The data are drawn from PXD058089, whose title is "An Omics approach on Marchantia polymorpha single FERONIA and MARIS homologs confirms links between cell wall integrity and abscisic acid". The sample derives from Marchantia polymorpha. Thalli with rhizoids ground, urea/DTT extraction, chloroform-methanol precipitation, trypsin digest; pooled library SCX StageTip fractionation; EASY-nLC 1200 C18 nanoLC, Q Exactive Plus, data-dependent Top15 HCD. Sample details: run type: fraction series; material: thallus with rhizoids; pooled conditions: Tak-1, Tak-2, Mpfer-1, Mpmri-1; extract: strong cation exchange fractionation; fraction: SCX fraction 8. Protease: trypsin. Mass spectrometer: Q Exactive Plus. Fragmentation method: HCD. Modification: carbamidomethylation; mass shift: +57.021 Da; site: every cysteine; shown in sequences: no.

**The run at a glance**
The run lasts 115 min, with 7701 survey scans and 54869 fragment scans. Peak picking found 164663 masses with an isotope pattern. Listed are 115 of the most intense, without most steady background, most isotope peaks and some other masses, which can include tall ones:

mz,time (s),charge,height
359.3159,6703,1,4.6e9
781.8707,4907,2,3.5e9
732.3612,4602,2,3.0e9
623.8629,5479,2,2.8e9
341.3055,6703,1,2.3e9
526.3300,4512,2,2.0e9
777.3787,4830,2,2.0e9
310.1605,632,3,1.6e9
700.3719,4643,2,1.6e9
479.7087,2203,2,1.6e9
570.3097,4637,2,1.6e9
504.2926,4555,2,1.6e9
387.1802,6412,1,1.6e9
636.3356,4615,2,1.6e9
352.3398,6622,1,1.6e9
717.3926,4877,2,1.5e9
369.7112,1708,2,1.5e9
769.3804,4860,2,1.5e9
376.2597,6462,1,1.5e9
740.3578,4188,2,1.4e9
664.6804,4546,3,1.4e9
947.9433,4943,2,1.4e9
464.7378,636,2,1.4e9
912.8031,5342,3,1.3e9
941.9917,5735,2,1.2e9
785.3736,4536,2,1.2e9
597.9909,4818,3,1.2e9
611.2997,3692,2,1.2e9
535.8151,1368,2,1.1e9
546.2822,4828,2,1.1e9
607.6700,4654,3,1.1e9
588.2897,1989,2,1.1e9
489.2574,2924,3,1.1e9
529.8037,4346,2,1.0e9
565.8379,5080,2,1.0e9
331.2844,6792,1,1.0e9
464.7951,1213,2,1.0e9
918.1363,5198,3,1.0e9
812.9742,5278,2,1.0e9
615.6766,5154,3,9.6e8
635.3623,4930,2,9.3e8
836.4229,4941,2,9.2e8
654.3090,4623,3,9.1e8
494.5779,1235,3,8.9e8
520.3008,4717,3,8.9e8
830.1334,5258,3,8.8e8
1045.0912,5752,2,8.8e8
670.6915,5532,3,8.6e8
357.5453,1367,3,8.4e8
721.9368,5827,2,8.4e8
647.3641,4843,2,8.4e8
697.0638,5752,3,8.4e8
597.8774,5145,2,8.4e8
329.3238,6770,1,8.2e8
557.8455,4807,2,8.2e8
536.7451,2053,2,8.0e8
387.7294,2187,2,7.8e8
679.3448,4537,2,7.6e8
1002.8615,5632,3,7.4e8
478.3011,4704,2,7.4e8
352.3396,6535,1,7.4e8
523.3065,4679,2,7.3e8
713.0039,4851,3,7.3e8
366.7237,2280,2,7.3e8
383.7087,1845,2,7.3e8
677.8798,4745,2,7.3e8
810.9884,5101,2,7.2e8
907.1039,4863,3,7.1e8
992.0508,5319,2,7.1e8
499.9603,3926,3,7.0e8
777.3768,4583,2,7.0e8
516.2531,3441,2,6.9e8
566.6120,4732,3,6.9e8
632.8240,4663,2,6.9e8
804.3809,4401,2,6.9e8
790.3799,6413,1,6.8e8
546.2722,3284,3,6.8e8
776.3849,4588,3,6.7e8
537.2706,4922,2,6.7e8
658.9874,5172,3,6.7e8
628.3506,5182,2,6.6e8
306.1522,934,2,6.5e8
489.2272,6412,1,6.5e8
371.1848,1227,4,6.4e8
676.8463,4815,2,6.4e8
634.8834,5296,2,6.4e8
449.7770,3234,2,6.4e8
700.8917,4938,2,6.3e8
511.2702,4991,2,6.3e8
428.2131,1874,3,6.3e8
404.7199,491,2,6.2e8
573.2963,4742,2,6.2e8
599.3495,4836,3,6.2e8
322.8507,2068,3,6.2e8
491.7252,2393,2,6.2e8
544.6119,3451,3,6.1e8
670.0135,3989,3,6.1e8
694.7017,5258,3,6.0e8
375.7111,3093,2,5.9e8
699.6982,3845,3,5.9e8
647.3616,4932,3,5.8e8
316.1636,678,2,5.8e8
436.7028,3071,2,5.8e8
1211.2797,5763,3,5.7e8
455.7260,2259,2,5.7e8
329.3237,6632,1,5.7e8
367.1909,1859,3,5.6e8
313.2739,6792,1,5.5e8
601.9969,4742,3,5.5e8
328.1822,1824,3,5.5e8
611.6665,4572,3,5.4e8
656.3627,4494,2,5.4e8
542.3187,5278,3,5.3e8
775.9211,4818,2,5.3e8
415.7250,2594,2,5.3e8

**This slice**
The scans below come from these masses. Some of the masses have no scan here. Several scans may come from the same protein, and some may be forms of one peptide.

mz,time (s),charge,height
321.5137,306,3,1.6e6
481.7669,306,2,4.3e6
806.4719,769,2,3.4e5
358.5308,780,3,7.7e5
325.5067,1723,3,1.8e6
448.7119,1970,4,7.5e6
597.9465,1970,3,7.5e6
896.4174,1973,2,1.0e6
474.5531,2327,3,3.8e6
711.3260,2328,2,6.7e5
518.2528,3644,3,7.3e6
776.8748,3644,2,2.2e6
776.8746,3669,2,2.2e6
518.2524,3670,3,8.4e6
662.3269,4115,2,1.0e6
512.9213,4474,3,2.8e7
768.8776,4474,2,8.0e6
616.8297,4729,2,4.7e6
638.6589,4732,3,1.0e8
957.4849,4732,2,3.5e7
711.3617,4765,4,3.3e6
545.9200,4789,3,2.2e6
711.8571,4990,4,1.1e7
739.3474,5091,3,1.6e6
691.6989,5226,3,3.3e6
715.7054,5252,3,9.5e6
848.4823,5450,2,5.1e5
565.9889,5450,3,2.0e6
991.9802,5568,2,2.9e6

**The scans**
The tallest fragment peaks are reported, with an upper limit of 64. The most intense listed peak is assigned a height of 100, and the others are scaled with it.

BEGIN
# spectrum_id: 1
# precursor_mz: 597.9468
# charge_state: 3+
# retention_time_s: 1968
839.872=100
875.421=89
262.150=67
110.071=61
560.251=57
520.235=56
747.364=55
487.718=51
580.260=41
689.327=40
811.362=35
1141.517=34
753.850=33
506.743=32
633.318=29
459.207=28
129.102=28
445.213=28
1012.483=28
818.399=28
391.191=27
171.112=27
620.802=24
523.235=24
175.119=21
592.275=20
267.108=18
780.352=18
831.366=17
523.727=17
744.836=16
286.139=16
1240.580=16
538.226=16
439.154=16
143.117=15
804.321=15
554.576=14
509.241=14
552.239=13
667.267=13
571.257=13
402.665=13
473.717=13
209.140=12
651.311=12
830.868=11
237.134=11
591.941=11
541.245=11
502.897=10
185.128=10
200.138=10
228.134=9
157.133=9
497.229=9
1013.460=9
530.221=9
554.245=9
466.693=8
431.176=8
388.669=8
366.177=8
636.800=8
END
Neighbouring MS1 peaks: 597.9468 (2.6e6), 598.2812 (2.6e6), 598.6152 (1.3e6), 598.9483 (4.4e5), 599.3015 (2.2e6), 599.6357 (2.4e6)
Peak labels: immonium H at 110.071 | a2 at 143.117 | b2 at 171.112 | y1 at 175.119 | int NL-CO at 200.138 | int HV-CO at 209.140 | int NL at 228.134 | int HV at 237.134 | y2 at 262.150 | int EH at 267.108 | b3 at 286.139 | int EHV at 366.177 | y3 at 391.191 | int GDEH at 439.154 | b8++ at 459.207 | b9++ at 487.718 | y9++ at 506.743 | y4 at 520.235 | b10++ at 523.235 | y14+++ at 541.245 | b5 at 552.239 | y15+++ at 560.251 | b11++ at 580.260 | prec-H2O+++ at 591.941 | prec-NH3+++ at 592.275 | y11++ at 620.802 | y5 at 633.318 | b12++ at 636.800 | b6 at 651.311 | y12++ at 689.327 | y13-H2O++ at 744.836 | y6 at 747.364 | y13++ at 753.850 | b7 at 780.352 | y14++ at 811.362 | y7 at 818.399 | y15-H2O++ at 830.868 | y15-NH3++ at 831.366 | y15++ at 839.872 | y8 at 875.421 | y9 at 1012.483 | y10 at 1141.517 | y11 at 1240.580
Best candidate: LGDEHVEHGANLEESR, probability 99%
From: Conserved oligomeric Golgi complex subunit 2 (AXG93_2852s1110, A0A176WM95)

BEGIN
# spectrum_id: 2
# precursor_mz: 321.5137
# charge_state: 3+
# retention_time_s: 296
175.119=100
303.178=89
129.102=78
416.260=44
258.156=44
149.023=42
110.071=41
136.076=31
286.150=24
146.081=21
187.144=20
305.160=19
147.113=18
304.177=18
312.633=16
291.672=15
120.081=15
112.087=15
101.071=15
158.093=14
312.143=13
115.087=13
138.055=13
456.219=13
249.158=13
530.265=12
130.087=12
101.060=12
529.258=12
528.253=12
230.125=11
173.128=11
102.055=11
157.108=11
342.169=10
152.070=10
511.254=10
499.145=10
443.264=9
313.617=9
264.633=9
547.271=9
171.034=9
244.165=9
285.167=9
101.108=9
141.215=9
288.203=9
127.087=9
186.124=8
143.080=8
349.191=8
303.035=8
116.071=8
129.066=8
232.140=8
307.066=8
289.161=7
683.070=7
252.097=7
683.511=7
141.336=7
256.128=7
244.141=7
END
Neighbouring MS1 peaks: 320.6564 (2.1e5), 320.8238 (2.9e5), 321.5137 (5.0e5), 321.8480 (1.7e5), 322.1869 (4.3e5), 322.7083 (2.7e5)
Peak labels: immonium Q at 101.071 | a1 at 101.108 | immonium E at 102.055 | immonium R-NH3 at 112.087 | y1-H2O at 157.108 | y1-NH3 at 158.093 | y1 at 175.119 | y2-H2O at 285.167 | y2-NH3 at 286.150 | y2 at 303.178 | b3-NH3 at 342.169 | y3 at 416.260 | b5-H2O at 529.258 | b5 at 547.271
Best candidate: KTESTLQR, probability 90%
From: Conserved oligomeric Golgi complex subunit 2 (AXG93_2852s1110, A0A176WM95)

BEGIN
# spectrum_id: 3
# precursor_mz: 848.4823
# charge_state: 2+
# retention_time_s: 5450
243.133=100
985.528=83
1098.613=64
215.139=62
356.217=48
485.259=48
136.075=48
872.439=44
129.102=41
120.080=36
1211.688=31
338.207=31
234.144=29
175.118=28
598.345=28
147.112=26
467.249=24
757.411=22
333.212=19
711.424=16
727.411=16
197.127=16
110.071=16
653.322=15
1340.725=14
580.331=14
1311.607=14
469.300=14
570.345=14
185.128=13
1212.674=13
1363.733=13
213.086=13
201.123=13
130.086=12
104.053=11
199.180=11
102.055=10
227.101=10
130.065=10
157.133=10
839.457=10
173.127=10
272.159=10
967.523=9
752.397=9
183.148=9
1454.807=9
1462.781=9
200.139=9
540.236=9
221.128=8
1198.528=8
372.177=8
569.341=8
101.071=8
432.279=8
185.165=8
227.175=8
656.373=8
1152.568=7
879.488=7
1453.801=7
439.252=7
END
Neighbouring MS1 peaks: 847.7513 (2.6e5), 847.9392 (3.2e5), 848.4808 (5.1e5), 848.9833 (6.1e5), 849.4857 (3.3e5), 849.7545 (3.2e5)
Peak labels: a1 at 102.055 | immonium H at 110.071 | y1-H2O at 129.102 | y1-NH3 at 130.086 | y1 at 147.112 | int IL-CO at 199.180 | a2 at 215.139 | int IL at 227.175 | y2 at 234.144 | b2 at 243.133 | y3 at 333.212 | b3-H2O at 338.207 | b3 at 356.217 | y4 at 432.279 | b4-H2O at 467.249 | int ILEL at 469.300 | b4 at 485.259 | y5 at 569.341 | a5 at 570.345 | b5-H2O at 580.331 | b5 at 598.345 | y6 at 656.373 | b6 at 711.424 | y13++ at 727.411 | y7 at 757.411 | y8 at 872.439 | y9-H2O at 967.523 | y9 at 985.528 | y10 at 1098.613 | y11 at 1211.688 | y12 at 1340.725 | b12 at 1363.733 | y13 at 1453.801 | y13 iso1 at 1454.807
Best candidate: EILELLLDTSHVVSK, probability 99%
From: Conserved oligomeric Golgi complex subunit 2 (AXG93_2852s1110, A0A176WM95)

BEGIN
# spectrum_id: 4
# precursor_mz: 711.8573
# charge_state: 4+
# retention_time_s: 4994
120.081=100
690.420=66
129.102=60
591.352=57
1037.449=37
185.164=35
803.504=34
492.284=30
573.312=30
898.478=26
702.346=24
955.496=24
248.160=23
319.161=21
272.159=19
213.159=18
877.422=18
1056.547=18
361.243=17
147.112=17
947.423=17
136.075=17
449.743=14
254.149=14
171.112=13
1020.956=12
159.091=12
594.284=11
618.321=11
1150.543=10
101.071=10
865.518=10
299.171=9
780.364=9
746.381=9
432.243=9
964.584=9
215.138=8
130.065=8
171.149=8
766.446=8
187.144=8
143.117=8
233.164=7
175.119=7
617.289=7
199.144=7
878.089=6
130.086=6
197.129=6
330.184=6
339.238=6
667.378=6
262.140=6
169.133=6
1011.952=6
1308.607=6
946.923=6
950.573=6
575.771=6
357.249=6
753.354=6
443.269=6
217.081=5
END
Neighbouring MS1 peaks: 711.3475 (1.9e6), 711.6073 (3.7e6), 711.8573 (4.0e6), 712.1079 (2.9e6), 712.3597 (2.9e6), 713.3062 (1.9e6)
Peak labels: immonium F at 120.081 | y1-H2O at 129.102 | y1-NH3 at 130.086 | y1 at 147.112 | int VV-CO at 171.149 | a2 at 185.164 | int LT-CO at 187.144 | int LT-H2O at 197.129 | int VV at 199.144 | b2 at 213.159 | int LT at 215.138 | int SE at 217.081 | y2 at 248.160 | int VVM at 330.184 | y3 at 361.243 | int LVVM at 443.269 | y4 at 492.284 | y5 at 591.352 | y6 at 690.420 | b13++ at 753.354 | y7 at 803.504 | b17++ at 947.423 | y8 at 950.573 | b18-H2O++ at 1011.952 | b18++ at 1020.956
Best candidate: VLKDETTM[Oxidation]DDNKVSEN[Deamidated]GFLVVMLTK isolated at M+1, probability 80%; else VLKDETTM[Oxidation]DDN[Deamidated]KVSENGFLVVMLTK isolated at M+1, probability 5%
From: Ubiquitin receptor RAD23 (AXG93_4689s1330, A0A176WN26)

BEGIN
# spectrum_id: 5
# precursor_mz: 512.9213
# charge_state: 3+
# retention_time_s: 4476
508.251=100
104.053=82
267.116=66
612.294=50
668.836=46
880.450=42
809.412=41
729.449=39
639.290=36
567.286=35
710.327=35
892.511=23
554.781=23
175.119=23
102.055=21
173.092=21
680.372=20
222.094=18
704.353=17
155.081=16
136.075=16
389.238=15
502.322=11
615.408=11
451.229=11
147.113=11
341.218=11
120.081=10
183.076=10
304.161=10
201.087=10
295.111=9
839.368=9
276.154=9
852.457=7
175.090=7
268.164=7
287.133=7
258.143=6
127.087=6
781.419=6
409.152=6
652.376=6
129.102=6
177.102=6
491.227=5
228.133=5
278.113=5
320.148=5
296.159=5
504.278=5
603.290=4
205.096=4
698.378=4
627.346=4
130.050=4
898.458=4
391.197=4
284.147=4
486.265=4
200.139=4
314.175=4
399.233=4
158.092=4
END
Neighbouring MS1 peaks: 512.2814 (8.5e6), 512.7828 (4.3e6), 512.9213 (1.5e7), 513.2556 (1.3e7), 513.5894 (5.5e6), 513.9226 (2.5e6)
Peak labels: a1 at 102.055 | immonium M at 104.053 | immonium F at 120.081 | y1-NH3 at 158.092 | a2 at 173.092 | y1 at 175.119 | int GF-CO at 177.102 | b2-H2O at 183.076 | b2 at 201.087 | int GF at 205.096 | b5-H2O++ at 284.147 | y2-NH3 at 287.133 | b3-H2O at 296.159 | y2 at 304.161 | y5++ at 320.148 | int RLE at 399.233 | y3 at 451.229 | y4-NH3 at 491.227 | y4 at 508.251 | y9++ at 554.781 | b5-H2O at 567.286 | y10-H2O++ at 603.290 | y10++ at 612.294 | y5 at 639.290 | y11++ at 668.836 | b6-H2O at 680.372 | b6 at 698.378 | y12++ at 704.353 | y6 at 710.327 | b7-H2O at 809.412 | y7 at 839.368 | b8-H2O at 880.450 | b8 at 898.458
Best candidate: EAIDRLEAMGFER, probability 99%
From: Ubiquitin receptor RAD23 (AXG93_4689s1330, A0A176WN26)
Likely co-fragmented peptide: MYNLLLEK, charge 2, m/z 512.28; its peaks: y1 at 147.113 | y2 at 276.154 | b2 at 295.111 | y3 at 389.238 | b3 at 409.152 | y4 at 502.322 | y5 at 615.408 | y6 at 729.449 | y7 at 892.511

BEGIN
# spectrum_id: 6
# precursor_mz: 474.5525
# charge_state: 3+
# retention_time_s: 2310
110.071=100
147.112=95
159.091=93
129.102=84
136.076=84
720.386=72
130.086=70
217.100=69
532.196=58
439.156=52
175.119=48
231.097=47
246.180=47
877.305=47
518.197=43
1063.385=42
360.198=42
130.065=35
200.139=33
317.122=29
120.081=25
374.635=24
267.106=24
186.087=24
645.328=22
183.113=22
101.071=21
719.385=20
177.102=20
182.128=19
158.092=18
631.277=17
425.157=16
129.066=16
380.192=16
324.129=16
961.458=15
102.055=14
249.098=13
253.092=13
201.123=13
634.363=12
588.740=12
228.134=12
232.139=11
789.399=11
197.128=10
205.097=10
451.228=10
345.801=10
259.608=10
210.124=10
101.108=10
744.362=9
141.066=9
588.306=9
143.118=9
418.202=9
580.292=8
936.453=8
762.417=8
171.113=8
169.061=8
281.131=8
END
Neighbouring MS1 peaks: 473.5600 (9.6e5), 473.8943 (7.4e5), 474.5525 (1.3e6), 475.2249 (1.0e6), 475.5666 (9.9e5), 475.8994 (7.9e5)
Peak labels: immonium K at 101.108 | immonium E at 102.055 | immonium H at 110.071 | y1-H2O at 129.102 | y1-NH3 at 130.086 | y1 at 147.112 | immonium W at 159.091 | b4++ at 231.097 | y2 at 246.180 | b2 at 253.092 | b5++ at 259.608 | b6++ at 317.122 | b3 at 324.129 | b7++ at 374.635 | b8++ at 439.156 | b9++ at 532.196 | b10++ at 588.740 | b8 at 877.305 | y8 at 961.458 | b9 at 1063.385
Best candidate: HDAHGDDEWIVK, probability 99%
From: Glutamine amidotransferase domain-containing protein (AXG93_1660s1370, A0A176VR61)

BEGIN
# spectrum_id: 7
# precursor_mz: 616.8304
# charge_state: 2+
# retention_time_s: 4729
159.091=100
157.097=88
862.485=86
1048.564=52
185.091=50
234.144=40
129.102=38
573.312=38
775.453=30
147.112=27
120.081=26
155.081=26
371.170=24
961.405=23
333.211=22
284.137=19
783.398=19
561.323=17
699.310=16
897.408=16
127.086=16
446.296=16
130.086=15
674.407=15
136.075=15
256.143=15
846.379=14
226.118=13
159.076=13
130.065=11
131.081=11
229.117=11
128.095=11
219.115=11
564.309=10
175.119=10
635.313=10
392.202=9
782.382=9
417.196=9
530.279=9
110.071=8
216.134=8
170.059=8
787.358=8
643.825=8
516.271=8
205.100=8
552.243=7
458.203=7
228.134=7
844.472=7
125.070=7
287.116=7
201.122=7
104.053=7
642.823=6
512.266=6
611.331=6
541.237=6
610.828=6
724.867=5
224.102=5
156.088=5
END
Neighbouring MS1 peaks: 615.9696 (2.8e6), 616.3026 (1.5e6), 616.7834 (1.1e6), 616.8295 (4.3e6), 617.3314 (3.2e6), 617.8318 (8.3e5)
Peak labels: y1-H2O at 129.102 | y1-NH3 at 130.086 | y1 at 147.112 | a2 at 157.097 | immonium W at 159.091 | b2 at 185.091 | int ID-CO at 201.122 | y2-H2O at 216.134 | int ID at 229.117 | y2 at 234.144 | int PW-CO at 256.143 | int PW at 284.137 | y3 at 333.211 | b3 at 371.170 | int STID at 417.196 | y4 at 446.296 | b4 at 458.203 | y9-NH3++ at 516.271 | b5-H2O at 541.237 | y5 at 561.323 | y10-H2O++ at 564.309 | y10++ at 573.312 | y6 at 674.407 | y7 at 775.453 | b7 at 787.358 | y8-H2O at 844.472 | y8 at 862.485 | y9 at 1048.564
Best candidate: SPWSTIDIVSK, probability 99%
From: Peptidase S9 prolyl oligopeptidase catalytic domain-containing protein (AXG93_4689s1430, A0A176WN36)

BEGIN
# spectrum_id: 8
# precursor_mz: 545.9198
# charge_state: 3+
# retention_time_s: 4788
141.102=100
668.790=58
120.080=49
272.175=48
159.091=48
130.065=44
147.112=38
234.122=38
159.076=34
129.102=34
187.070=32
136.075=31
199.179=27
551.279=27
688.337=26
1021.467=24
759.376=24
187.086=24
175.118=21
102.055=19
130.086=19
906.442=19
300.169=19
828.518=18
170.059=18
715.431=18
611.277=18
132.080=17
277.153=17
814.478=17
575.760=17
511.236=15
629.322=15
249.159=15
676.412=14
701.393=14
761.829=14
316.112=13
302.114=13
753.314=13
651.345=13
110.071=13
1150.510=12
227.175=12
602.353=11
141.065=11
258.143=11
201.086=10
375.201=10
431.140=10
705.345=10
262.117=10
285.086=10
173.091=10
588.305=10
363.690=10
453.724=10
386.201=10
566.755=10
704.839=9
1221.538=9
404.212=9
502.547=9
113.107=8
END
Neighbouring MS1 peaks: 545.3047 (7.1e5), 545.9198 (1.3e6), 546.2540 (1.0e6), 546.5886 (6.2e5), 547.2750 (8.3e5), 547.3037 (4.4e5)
Peak labels: immonium E at 102.055 | immonium H at 110.071 | immonium F at 120.080 | y1-H2O at 129.102 | y1-NH3 at 130.086 | y1 at 147.112 | int DA-CO at 159.076 | immonium W at 159.091 | int AE-CO at 173.091 | int DA at 187.070 | int AE at 201.086 | y2-H2O at 258.143 | a2 at 272.175 | b2 at 300.169 | int WD at 302.114 | int DAE at 316.112 | y3-H2O at 386.201 | y3 at 404.212 | int DAED at 431.140 | y7++ at 453.724 | y8++ at 511.236 | y4 at 551.279 | y9-H2O++ at 566.755 | y9++ at 575.760 | y10++ at 611.277 | y11++ at 668.790 | y5 at 688.337 | y12-NH3++ at 753.314 | y6 at 759.376 | y12++ at 761.829 | y7 at 906.442 | y8 at 1021.467 | y9 at 1150.510 | y10 at 1221.538
Best candidate: LWDAEDFAHFQEK, probability 99%
From: Sulfatase-modifying factor enzyme domain-containing protein (AXG93_4530s1200, A0A176VUD7)

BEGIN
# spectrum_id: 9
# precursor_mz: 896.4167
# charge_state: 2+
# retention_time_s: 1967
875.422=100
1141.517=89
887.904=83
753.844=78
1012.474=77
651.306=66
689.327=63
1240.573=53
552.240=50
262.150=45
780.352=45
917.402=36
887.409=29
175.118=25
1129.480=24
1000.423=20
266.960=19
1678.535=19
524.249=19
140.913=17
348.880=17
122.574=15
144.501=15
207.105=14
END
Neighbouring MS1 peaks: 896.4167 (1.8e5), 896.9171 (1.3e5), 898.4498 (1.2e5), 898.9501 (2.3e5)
Same neutral mass as scan 1, in a different charge state and at about the same time. Recurring here: that scan's y1, y2, y8, y9, y10, y11, y12++ and y13++.
Peak labels: y1 at 175.118 | y2 at 262.150 | b5 at 552.240 | b6 at 651.306 | y12++ at 689.327 | y13++ at 753.844 | b7 at 780.352 | y8 at 875.422 | prec-H2O++ at 887.409 | prec-NH3++ at 887.904 | b8 at 917.402 | y9 at 1012.474 | y10 at 1141.517 | y11 at 1240.573
Best candidate: LGDEHVEHGANLEESR, probability 99%
From: Conserved oligomeric Golgi complex subunit 2 (AXG93_2852s1110, A0A176WM95)

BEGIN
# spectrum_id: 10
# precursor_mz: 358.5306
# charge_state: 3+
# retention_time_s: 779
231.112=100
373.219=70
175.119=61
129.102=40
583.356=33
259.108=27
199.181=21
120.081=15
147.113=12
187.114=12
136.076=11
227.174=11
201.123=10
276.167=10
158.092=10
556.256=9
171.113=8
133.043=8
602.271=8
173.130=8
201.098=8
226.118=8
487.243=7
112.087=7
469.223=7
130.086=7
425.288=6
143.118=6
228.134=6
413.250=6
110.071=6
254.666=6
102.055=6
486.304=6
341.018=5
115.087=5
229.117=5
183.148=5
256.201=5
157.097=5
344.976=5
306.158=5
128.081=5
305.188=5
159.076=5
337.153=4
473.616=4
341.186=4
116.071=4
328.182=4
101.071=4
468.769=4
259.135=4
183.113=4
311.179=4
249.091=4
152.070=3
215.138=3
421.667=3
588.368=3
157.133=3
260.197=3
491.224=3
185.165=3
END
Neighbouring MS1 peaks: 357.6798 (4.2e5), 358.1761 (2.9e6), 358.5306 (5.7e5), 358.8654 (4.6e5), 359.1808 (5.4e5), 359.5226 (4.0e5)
Peak labels: immonium R-NH3 at 112.087 | y1-NH3 at 158.092 | y1 at 175.119 | y3++ at 187.114 | b2 at 249.091 | y2 at 276.167 | y3 at 373.219 | y7++ at 413.250 | y4 at 486.304 | b4 at 491.224 | y5 at 583.356
Best candidate: M[Oxidation]TNKPLPTR, probability 99%
From: Conserved oligomeric Golgi complex subunit 2 (AXG93_2852s1110, A0A176WM95)

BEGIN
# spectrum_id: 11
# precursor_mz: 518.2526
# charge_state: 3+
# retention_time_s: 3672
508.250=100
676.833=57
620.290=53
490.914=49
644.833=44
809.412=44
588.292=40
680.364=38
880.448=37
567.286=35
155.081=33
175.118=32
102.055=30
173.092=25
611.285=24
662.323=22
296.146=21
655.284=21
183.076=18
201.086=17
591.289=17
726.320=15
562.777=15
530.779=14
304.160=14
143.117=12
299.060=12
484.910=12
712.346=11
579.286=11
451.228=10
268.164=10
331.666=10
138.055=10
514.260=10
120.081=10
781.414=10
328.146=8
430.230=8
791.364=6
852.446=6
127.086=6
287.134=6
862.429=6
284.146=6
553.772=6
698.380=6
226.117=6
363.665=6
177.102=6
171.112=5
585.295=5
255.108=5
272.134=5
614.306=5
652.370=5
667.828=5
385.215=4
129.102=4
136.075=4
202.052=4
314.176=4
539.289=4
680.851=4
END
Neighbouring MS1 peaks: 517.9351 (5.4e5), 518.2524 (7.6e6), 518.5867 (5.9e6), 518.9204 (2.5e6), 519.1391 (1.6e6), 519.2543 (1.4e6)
Against scan 5, the neutral mass is about 15.99 Da heavier. Shared peaks include scan 5's b2, b6, y1, y2, y3 and y4. Moved by the same mass, divided by the ion's charge: scan 5's y5 to 655.284, y5++ to 328.146, y6 to 726.320, y9++ to 562.777, y10++ to 620.290.
Peak labels: a1 at 102.055 | immonium F at 120.081 | a2 at 173.092 | y1 at 175.118 | b2-H2O at 183.076 | b2 at 201.086 | y3++ at 226.117 | int DR at 272.134 | b5-H2O++ at 284.146 | y2-NH3 at 287.134 | y5-CH4SO++ at 296.146 | y2 at 304.160 | y5++ at 328.146 | y6-CH4SO++ at 331.666 | y6++ at 363.665 | int IDR at 385.215 | y3 at 451.228 | y4 at 508.250 | int DRLE at 514.260 | y9-CH4SO++ at 530.779 | y9-H2O++ at 553.772 | y9++ at 562.777 | b5-H2O at 567.286 | b5 at 585.295 | y10-CH4SO++ at 588.292 | y5-CH4SO at 591.289 | y10-H2O++ at 611.285 | y10++ at 620.290 | y11-CH4SO++ at 644.833 | y5 at 655.284 | y6-CH4SO at 662.323 | y11-H2O++ at 667.828 | y11++ at 676.833 | b6-H2O at 680.364 | b6 at 698.380 | y12++ at 712.346 | y6 at 726.320 | y7-CH4SO at 791.364 | b7-H2O at 809.412 | b8-H2O at 880.448
Best candidate: EAIDRLEAM[Oxidation]GFER, probability 99%
From: Ubiquitin receptor RAD23 (AXG93_4689s1330, A0A176WN26)

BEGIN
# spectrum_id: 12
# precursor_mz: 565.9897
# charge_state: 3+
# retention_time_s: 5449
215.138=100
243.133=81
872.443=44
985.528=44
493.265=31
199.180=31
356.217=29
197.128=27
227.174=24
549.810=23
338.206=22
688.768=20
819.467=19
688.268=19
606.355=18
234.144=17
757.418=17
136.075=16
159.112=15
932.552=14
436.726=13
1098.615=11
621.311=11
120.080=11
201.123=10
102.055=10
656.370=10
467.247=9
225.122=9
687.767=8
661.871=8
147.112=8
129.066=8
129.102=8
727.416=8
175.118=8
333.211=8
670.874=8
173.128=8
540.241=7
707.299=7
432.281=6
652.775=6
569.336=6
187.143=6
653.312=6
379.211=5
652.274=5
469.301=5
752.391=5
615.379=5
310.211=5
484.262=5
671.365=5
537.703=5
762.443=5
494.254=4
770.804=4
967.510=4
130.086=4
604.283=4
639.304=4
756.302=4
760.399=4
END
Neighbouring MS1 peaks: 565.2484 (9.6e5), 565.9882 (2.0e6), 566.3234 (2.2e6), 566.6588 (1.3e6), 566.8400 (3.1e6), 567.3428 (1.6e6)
Same neutral mass as scan 3, in a different charge state and at about the same time. The peaks in common include that scan's y4, y5, y6, y7, y8, y9, y10 and y13++.
Peak labels: a1 at 102.055 | y1-H2O at 129.102 | y1-NH3 at 130.086 | y1 at 147.112 | int IL-CO at 199.180 | a2 at 215.138 | b2-H2O at 225.122 | int IL at 227.174 | y2 at 234.144 | b2 at 243.133 | y3 at 333.211 | b3-H2O at 338.206 | b3 at 356.217 | y7++ at 379.211 | y4 at 432.281 | y8++ at 436.726 | b4-H2O at 467.247 | int ILEL at 469.301 | y9-H2O++ at 484.262 | y9++ at 493.265 | y10++ at 549.810 | y5 at 569.336 | y11++ at 606.355 | y6 at 656.370 | y12-H2O++ at 661.871 | y12++ at 670.874 | y13++ at 727.416 | y7 at 757.418 | y8 at 872.443 | y9-H2O at 967.510 | y9 at 985.528 | y10 at 1098.615
Best candidate: EILELLLDTSHVVSK, probability 99%
From: Conserved oligomeric Golgi complex subunit 2 (AXG93_2852s1110, A0A176WM95)

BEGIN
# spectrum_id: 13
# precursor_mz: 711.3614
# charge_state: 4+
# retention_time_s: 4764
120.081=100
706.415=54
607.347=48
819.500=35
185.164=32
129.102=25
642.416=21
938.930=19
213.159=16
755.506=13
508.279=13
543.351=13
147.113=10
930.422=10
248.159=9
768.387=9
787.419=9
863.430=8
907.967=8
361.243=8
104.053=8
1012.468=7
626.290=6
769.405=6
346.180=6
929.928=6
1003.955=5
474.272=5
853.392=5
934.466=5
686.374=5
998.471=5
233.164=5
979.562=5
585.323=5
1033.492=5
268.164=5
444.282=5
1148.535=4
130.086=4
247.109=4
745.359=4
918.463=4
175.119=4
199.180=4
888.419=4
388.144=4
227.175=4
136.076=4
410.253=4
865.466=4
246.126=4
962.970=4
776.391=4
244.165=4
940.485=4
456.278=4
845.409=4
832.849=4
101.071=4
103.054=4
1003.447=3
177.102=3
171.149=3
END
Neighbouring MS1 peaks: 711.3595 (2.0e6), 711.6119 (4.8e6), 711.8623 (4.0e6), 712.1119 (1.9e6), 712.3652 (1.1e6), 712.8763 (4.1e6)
Peak labels: immonium M at 104.053 | immonium F at 120.081 | y1-H2O at 129.102 | y1-NH3 at 130.086 | y1 at 147.113 | a2 at 185.164 | b2 at 213.159 | int VM[Oxidation] at 247.109 | y2 at 248.159 | int VVM[Oxidation] at 346.180 | y3 at 361.243 | int SENG at 388.144 | y7++ at 410.253 | y4-CH4SO at 444.282 | b4 at 456.278 | y4 at 508.279 | y5-CH4SO at 543.351 | b5 at 585.323 | y5 at 607.347 | b17+++ at 626.290 | y6-CH4SO at 642.416 | b6 at 686.374 | y6 at 706.415 | b13++ at 745.359 | y7-CH4SO at 755.506 | b7-H2O at 769.405 | b7 at 787.419 | y7 at 819.500 | b15++ at 853.392 | b8 at 918.463 | b17-H2O++ at 929.928 | b17-NH3++ at 930.422 | b17++ at 938.930 | b18-NH3++ at 1003.955 | b18++ at 1012.468 | b9 at 1033.492
Best candidate: VLKDETTMDDNKVSENGFLVVM[Oxidation]LTK, probability 99%
From: Ubiquitin receptor RAD23 (AXG93_4689s1330, A0A176WN26)

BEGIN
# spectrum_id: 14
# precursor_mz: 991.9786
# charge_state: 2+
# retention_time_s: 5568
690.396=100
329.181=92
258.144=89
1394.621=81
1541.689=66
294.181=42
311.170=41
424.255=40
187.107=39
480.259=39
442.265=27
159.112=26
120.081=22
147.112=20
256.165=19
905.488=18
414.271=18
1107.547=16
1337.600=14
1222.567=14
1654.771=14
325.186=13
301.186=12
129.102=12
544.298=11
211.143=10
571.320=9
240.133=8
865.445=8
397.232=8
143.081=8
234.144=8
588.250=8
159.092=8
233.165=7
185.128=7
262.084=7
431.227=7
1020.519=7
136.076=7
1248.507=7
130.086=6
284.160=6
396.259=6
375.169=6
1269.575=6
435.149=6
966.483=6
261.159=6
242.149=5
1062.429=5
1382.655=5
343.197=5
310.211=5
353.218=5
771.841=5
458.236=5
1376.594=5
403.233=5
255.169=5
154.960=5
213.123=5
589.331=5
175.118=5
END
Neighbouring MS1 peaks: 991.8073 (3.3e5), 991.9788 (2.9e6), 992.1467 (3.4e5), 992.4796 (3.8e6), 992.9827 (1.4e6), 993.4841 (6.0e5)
Peak labels: immonium F at 120.081 | y1-H2O at 129.102 | y1-NH3 at 130.086 | int AA at 143.081 | y1 at 147.112 | immonium W at 159.092 | a2 at 159.112 | int AL at 185.128 | b2 at 187.107 | int PL at 211.143 | int LF-CO at 233.165 | b3-H2O at 240.133 | int VAA at 242.149 | int AAL at 256.165 | b3 at 258.144 | int LF at 261.159 | y2 at 294.181 | a4 at 301.186 | b4-H2O at 311.170 | b4 at 329.181 | int AALF at 403.233 | a5 at 414.271 | b5-H2O at 424.255 | int FGDD at 435.149 | b5 at 442.265 | y3 at 480.259 | b6-H2O at 571.320 | b6 at 589.331 | y5 at 690.396 | y7 at 905.488 | y8 at 1020.519 | y9 at 1107.547 | y10 at 1222.567 | y11 at 1337.600 | y12 at 1394.621 | y13 at 1541.689 | y14 at 1654.771
Best candidate: SVAALFGDDSDSQPLWFK, probability 99%
From: Conserved oligomeric Golgi complex subunit 2 (AXG93_2852s1110, A0A176WM95)

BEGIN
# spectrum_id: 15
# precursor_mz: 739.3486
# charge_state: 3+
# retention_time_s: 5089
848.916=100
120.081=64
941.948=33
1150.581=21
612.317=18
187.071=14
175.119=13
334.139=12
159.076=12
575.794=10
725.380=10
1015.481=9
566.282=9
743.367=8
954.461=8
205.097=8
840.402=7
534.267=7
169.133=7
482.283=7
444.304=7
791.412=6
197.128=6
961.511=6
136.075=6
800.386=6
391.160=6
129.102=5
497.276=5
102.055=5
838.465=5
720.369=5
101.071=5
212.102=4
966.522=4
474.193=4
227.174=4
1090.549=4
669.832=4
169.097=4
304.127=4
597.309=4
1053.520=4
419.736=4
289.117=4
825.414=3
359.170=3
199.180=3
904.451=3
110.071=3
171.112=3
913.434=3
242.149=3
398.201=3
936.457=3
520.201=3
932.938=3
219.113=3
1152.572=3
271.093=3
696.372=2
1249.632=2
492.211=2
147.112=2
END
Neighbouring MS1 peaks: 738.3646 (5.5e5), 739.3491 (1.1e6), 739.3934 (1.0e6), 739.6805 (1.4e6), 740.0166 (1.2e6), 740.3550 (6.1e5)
Peak labels: immonium E at 102.055 | immonium F at 120.081 | immonium Y at 136.075 | a2 at 159.076 | y1 at 175.119 | b2 at 187.071 | int FG at 205.097 | int PN at 212.102 | int AF at 219.113 | b3 at 334.139 | int PNF at 359.170 | b4 at 391.160 | y3 at 444.304 | int PNFD at 474.193 | a5 at 492.211 | y8++ at 497.276 | b5 at 520.201 | y10++ at 612.317 | y11++ at 669.832 | y12++ at 743.367 | y13++ at 800.386 | y14-NH3++ at 840.402 | y14++ at 848.916 | y15++ at 913.434 | y16-H2O++ at 932.938 | y16++ at 941.948 | y17++ at 1015.481
Best candidate: DAFGEPNFDTEAYISDLRR, probability 99%
From: Conserved oligomeric Golgi complex subunit 2 (AXG93_2852s1110, A0A176WM95)

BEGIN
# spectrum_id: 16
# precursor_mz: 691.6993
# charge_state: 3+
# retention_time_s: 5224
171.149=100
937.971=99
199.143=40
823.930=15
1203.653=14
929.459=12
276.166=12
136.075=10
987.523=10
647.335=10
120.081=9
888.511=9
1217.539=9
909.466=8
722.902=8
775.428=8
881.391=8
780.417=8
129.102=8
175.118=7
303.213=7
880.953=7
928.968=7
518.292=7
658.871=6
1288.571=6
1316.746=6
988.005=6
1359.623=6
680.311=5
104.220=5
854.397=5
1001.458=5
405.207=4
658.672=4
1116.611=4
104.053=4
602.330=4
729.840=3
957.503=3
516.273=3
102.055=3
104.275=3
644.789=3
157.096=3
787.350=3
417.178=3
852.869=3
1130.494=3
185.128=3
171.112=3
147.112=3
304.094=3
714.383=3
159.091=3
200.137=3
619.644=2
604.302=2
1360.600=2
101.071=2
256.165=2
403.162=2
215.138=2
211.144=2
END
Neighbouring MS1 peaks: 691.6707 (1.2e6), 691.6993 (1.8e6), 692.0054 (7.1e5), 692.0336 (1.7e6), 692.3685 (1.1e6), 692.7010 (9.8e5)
Peak labels: immonium Q at 101.071 | immonium E at 102.055 | int VG-CO at 129.102 | int VG at 157.096 | a2 at 171.149 | y1 at 175.118 | b2 at 199.143 | b3 at 256.165 | y2 at 276.166 | y3 at 405.207 | y4 at 518.292 | y10++ at 602.330 | y5 at 647.335 | y18+++ at 658.672 | y11++ at 658.871 | y12-NH3++ at 714.383 | y12++ at 722.902 | y6 at 775.428 | y13++ at 780.417 | y14++ at 823.930 | y15++ at 880.953 | y7 at 888.511 | y16++ at 909.466 | y17-H2O++ at 928.968 | y17-NH3++ at 929.459 | y17++ at 937.971 | y10 at 1203.653 | y11 at 1316.746
Best candidate: VVGGNSDQLSEVLKEIETR, probability 99%
From: Conserved oligomeric Golgi complex subunit 2 (AXG93_2852s1110, A0A176WM95)
Likely co-fragmented peptide: VVIGMDVAASEFYSADDKR, charge 3, m/z 691.67; its peaks: y2 at 303.213 | y5 at 604.302 | y7 at 854.397 | y8 at 1001.458 | y10 at 1217.539 | y11 at 1288.571

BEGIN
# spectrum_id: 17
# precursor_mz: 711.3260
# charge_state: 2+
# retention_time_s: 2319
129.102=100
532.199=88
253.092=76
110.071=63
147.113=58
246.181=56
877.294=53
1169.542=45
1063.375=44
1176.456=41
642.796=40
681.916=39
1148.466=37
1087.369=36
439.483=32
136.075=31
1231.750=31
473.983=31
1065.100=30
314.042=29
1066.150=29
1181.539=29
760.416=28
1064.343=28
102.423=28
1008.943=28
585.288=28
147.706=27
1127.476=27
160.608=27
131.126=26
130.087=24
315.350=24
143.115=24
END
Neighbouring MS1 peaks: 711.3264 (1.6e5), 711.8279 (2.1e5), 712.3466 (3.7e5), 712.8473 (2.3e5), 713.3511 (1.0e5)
The same neutral mass as scan 6, at another charge and at about the same time. The peaks in common include scan 6's b2, b8, b9, b9++, y1 and y2.
Peak labels: immonium H at 110.071 | y1-H2O at 129.102 | y1-NH3 at 130.087 | y1 at 147.113 | y2 at 246.181 | b2 at 253.092 | b9++ at 532.199 | y10++ at 585.288 | y11++ at 642.796 | b8 at 877.294 | b9 at 1063.375 | a10 at 1148.466 | y10 at 1169.542 | b10 at 1176.456
Best candidate: HDAHGDDEWIVK, probability 98%
From: Glutamine amidotransferase domain-containing protein (AXG93_1660s1370, A0A176VR61)

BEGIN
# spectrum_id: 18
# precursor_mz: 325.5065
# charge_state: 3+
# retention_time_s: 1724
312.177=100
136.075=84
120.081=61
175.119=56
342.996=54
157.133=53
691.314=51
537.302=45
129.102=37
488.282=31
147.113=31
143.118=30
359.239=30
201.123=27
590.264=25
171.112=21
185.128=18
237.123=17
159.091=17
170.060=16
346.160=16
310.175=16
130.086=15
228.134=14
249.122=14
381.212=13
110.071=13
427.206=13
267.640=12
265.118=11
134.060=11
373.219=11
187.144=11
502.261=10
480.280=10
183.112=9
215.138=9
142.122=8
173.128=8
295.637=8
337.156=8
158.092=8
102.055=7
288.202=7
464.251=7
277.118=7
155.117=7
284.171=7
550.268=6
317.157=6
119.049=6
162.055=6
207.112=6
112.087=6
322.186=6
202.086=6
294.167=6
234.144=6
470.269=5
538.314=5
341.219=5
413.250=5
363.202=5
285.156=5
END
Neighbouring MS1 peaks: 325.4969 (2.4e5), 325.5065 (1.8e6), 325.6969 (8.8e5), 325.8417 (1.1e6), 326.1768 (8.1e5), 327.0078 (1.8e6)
Peak labels: no ion series assigned
Best candidate: no confident match

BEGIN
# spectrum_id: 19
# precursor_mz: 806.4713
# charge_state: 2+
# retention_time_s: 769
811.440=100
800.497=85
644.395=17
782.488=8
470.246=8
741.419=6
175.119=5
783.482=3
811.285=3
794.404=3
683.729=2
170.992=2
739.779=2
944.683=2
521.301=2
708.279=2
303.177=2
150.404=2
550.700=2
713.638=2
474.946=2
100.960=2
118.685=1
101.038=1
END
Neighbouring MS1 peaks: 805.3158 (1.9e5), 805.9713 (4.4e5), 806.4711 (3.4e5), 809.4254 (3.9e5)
Peak labels: no ion series assigned
Best candidate: unknown

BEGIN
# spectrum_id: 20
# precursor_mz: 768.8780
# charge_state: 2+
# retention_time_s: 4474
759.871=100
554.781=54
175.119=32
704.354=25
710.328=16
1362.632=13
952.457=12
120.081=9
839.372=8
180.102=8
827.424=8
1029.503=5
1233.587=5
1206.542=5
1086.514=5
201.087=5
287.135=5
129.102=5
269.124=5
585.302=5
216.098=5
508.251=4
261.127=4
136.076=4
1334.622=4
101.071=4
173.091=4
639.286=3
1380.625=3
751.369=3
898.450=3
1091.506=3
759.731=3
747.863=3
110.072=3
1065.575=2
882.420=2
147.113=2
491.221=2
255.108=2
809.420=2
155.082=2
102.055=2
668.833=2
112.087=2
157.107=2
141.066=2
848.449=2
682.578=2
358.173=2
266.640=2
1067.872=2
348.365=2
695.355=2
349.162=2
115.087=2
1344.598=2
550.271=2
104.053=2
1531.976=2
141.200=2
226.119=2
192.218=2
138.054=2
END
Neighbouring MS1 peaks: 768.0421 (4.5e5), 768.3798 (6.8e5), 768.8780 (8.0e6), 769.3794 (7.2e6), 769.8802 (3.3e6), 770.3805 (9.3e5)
The same neutral mass as scan 5, in a different charge state and at about the same time. Recurring here: that scan's y1, y4, y5, y6, y7, y9++, y11++ and y12++.
Peak labels: a1 at 102.055 | immonium M at 104.053 | immonium R-NH3 at 112.087 | immonium F at 120.081 | y1-H2O at 157.107 | a2 at 173.091 | y1 at 175.119 | b2 at 201.087 | y2-NH3 at 287.135 | y4-NH3 at 491.221 | y4 at 508.251 | y9++ at 554.781 | b5 at 585.302 | y5 at 639.286 | y11++ at 668.833 | y12-H2O++ at 695.355 | y12++ at 704.354 | y6 at 710.328 | prec-H2O++ at 759.871 | b7-H2O at 809.420 | b7 at 827.424 | y7 at 839.372 | y8 at 952.457 | b9 at 1029.503 | b10 at 1086.514 | b11 at 1233.587 | b12 at 1362.632
Best candidate: EAIDRLEAMGFER, probability 99%
From: Ubiquitin receptor RAD23 (AXG93_4689s1330, A0A176WN26)

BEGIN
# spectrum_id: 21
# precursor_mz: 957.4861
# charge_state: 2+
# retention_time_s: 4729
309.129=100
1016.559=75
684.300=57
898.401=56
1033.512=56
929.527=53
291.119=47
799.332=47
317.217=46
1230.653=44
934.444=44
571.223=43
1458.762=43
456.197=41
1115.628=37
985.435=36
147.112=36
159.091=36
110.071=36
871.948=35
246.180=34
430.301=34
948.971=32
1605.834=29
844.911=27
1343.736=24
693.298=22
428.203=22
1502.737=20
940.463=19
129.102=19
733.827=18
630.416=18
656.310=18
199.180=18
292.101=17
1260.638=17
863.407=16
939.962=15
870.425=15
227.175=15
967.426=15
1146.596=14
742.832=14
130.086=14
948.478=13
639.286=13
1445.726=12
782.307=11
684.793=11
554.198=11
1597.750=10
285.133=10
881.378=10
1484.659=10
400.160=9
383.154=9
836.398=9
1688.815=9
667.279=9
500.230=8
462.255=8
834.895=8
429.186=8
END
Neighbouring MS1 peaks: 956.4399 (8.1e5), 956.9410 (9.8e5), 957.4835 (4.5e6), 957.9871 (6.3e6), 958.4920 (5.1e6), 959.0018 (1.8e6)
Peak labels: immonium H at 110.071 | y1-H2O at 129.102 | y1-NH3 at 130.086 | y1 at 147.112 | y2 at 246.180 | int HF at 285.133 | b3-H2O at 291.119 | b3-NH3 at 292.101 | b3 at 309.129 | y3 at 317.217 | int HFD at 400.160 | a4 at 428.203 | y4 at 430.301 | b4 at 456.197 | int PSDTV at 500.230 | b5-NH3 at 554.198 | b5 at 571.223 | y6 at 630.416 | b6-NH3 at 667.279 | b13++ at 693.298 | b14-H2O++ at 733.827 | b14++ at 742.832 | b7-NH3 at 782.307 | b7 at 799.332 | b16++ at 834.895 | y16++ at 871.948 | b8-NH3 at 881.378 | b8 at 898.401 | y9 at 929.527 | prec-H2O++ at 948.478 | prec-NH3++ at 948.971 | b9-H2O at 967.426 | b9 at 985.435 | y10 at 1016.559 | y11 at 1115.628 | y12 at 1230.653 | y13 at 1343.736 | y14 at 1458.762 | b14 at 1484.659 | b15 at 1597.750 | y15 at 1605.834
Best candidate: GNHFDLDVSPSDTVIAVK, probability 99%
From: Ubiquitin receptor RAD23 (AXG93_4689s1330, A0A176WN26)

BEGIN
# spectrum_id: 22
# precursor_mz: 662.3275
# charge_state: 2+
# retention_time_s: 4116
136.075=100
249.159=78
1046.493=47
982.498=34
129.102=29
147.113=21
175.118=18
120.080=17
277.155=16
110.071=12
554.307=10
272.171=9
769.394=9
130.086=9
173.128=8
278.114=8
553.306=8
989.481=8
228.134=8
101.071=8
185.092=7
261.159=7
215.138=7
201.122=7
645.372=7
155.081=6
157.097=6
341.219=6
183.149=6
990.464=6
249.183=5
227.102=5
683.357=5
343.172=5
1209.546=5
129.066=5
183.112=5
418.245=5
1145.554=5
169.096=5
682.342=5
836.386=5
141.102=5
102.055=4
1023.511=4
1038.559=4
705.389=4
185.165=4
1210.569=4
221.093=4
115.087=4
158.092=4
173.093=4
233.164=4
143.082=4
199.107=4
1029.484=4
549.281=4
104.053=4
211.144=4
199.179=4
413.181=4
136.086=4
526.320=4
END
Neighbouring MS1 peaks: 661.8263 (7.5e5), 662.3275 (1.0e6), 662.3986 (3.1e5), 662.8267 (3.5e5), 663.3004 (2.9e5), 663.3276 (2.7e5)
Peak labels: immonium Q at 101.071 | immonium M at 104.053 | immonium F at 120.080 | y1-H2O at 129.102 | y1-NH3 at 130.086 | immonium Y at 136.075 | y1 at 147.113 | int YG at 221.093 | int FI-CO at 233.164 | a2 at 249.159 | int FI at 261.159 | b2 at 277.155 | int YGG at 278.114 | y4 at 554.307 | y6-CH4SO at 705.389 | y6 at 769.394 | y9-CH4SO at 982.498 | y8 at 989.481 | y9-NH3 at 1029.484 | y9 at 1046.493 | y10 at 1209.546
Best candidate: LYGGYSQM[Oxidation]FIK isolated at M+1, probability 99%
From: Glutamine amidotransferase domain-containing protein (AXG93_1660s1370, A0A176VR61)

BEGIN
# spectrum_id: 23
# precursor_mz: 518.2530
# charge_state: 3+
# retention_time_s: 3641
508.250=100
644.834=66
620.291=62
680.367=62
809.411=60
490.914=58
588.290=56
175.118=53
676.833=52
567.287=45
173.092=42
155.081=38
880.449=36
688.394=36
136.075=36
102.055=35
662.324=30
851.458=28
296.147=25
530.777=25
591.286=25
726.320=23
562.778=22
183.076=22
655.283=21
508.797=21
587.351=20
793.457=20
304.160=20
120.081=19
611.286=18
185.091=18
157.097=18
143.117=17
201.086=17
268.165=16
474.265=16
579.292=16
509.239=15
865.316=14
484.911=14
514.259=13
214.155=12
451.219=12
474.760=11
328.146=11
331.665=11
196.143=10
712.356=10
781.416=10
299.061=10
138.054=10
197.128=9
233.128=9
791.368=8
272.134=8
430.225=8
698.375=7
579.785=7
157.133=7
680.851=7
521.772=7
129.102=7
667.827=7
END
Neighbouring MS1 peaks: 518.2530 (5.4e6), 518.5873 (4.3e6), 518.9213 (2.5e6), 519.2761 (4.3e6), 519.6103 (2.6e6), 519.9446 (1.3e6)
Same precursor as scan 11. Shared peaks include scan 11's y4, y5, y5++, y6, y9++, y10++, y11++ and y12++.
Peak labels: a1 at 102.055 | immonium F at 120.081 | a2 at 173.092 | y1 at 175.118 | b2-H2O at 183.076 | b2 at 201.086 | int DR at 272.134 | y5-CH4SO++ at 296.147 | y2 at 304.160 | y5++ at 328.146 | y4 at 508.250 | int DRLE at 514.259 | y9-CH4SO++ at 530.777 | y9++ at 562.778 | b5-H2O at 567.287 | y10-CH4SO++ at 588.290 | y5-CH4SO at 591.286 | y10-H2O++ at 611.286 | y10++ at 620.291 | y11-CH4SO++ at 644.834 | y5 at 655.283 | y6-CH4SO at 662.324 | y11-H2O++ at 667.827 | y11++ at 676.833 | b6-H2O at 680.367 | b6 at 698.375 | y12++ at 712.356 | y6 at 726.320 | y7-CH4SO at 791.368 | b7-H2O at 809.411 | b8-H2O at 880.449
Best candidate: EAIDRLEAM[Oxidation]GFER, probability 99%
From: Ubiquitin receptor RAD23 (AXG93_4689s1330, A0A176WN26)

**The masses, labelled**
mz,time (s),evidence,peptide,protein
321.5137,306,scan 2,KTESTLQR,Conserved oligomeric Golgi complex subunit 2 (A0A176WM95)
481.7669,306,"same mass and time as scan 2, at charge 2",KTESTLQR,Conserved oligomeric Golgi complex subunit 2 (A0A176WM95)
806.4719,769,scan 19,not assigned,-
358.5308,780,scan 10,M[Oxidation]TNKPLPTR,Conserved oligomeric Golgi complex subunit 2 (A0A176WM95)
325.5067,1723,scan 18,not assigned,-
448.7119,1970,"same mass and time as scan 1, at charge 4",LGDEHVEHGANLEESR,Conserved oligomeric Golgi complex subunit 2 (A0A176WM95)
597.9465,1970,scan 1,LGDEHVEHGANLEESR,Conserved oligomeric Golgi complex subunit 2 (A0A176WM95)
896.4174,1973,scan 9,LGDEHVEHGANLEESR,Conserved oligomeric Golgi complex subunit 2 (A0A176WM95)
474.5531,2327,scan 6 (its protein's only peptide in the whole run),HDAHGDDEWIVK,Glutamine amidotransferase domain-containing protein (A0A176VR61) (rests on one peptide)
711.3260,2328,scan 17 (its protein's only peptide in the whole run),HDAHGDDEWIVK,Glutamine amidotransferase domain-containing protein (A0A176VR61) (rests on one peptide)
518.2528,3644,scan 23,EAIDRLEAM[Oxidation]GFER,Ubiquitin receptor RAD23 (A0A176WN26)
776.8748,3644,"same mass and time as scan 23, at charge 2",EAIDRLEAM[Oxidation]GFER,Ubiquitin receptor RAD23 (A0A176WN26)
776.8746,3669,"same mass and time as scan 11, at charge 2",EAIDRLEAM[Oxidation]GFER,Ubiquitin receptor RAD23 (A0A176WN26)
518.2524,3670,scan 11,EAIDRLEAM[Oxidation]GFER,Ubiquitin receptor RAD23 (A0A176WN26)
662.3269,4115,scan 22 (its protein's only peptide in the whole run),LYGGYSQM[Oxidation]FIK isolated at M+1,Glutamine amidotransferase domain-containing protein (A0A176VR61) (rests on one peptide)
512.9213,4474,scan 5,EAIDRLEAMGFER,Ubiquitin receptor RAD23 (A0A176WN26)
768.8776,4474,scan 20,EAIDRLEAMGFER,Ubiquitin receptor RAD23 (A0A176WN26)
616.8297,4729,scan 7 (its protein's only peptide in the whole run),SPWSTIDIVSK,Peptidase S9 prolyl oligopeptidase catalytic domain-containing protein (A0A176WN36) (rests on one peptide)
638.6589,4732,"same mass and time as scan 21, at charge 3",GNHFDLDVSPSDTVIAVK,Ubiquitin receptor RAD23 (A0A176WN26)
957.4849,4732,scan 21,GNHFDLDVSPSDTVIAVK,Ubiquitin receptor RAD23 (A0A176WN26)
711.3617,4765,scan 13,VLKDETTMDDNKVSENGFLVVM[Oxidation]LTK,Ubiquitin receptor RAD23 (A0A176WN26)
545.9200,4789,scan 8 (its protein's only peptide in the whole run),LWDAEDFAHFQEK,Sulfatase-modifying factor enzyme domain-containing protein (A0A176VUD7) (rests on one peptide)
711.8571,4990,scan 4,VLKDETTM[Oxidation]DDNKVSEN[Deamidated]GFLVVMLTK isolated at M+1 (uncertain),Ubiquitin receptor RAD23 (A0A176WN26)
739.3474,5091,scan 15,DAFGEPNFDTEAYISDLRR,Conserved oligomeric Golgi complex subunit 2 (A0A176WM95)
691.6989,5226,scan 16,VVGGNSDQLSEVLKEIETR,Conserved oligomeric Golgi complex subunit 2 (A0A176WM95)
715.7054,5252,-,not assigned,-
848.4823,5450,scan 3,EILELLLDTSHVVSK,Conserved oligomeric Golgi complex subunit 2 (A0A176WM95)
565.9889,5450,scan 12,EILELLLDTSHVVSK,Conserved oligomeric Golgi complex subunit 2 (A0A176WM95)
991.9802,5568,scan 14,SVAALFGDDSDSQPLWFK,Conserved oligomeric Golgi complex subunit 2 (A0A176WM95)

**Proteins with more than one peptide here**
- Scans 1, 2, 3, 9, 10, 12, 14, 15 and 16: 7 peptides of Conserved oligomeric Golgi complex subunit 2 (AXG93_2852s1110, A0A176WM95). These scans cover residues 17-34, 36-54, 144-158, 214-229, 331-349, 676-684 and 741-748 of its 820 residues.
- Scans 4, 5, 11, 13, 20, 21 and 23: 3 peptides of Ubiquitin receptor RAD23 (AXG93_4689s1330, A0A176WN26). These scans cover residues 63-80, 105-129 and 413-425 of its 455 residues.
- Scans 6, 17 and 22: 2 peptides of Glutamine amidotransferase domain-containing protein (AXG93_1660s1370, A0A176VR61). These scans cover residues 153-163 and 201-212 of its 402 residues.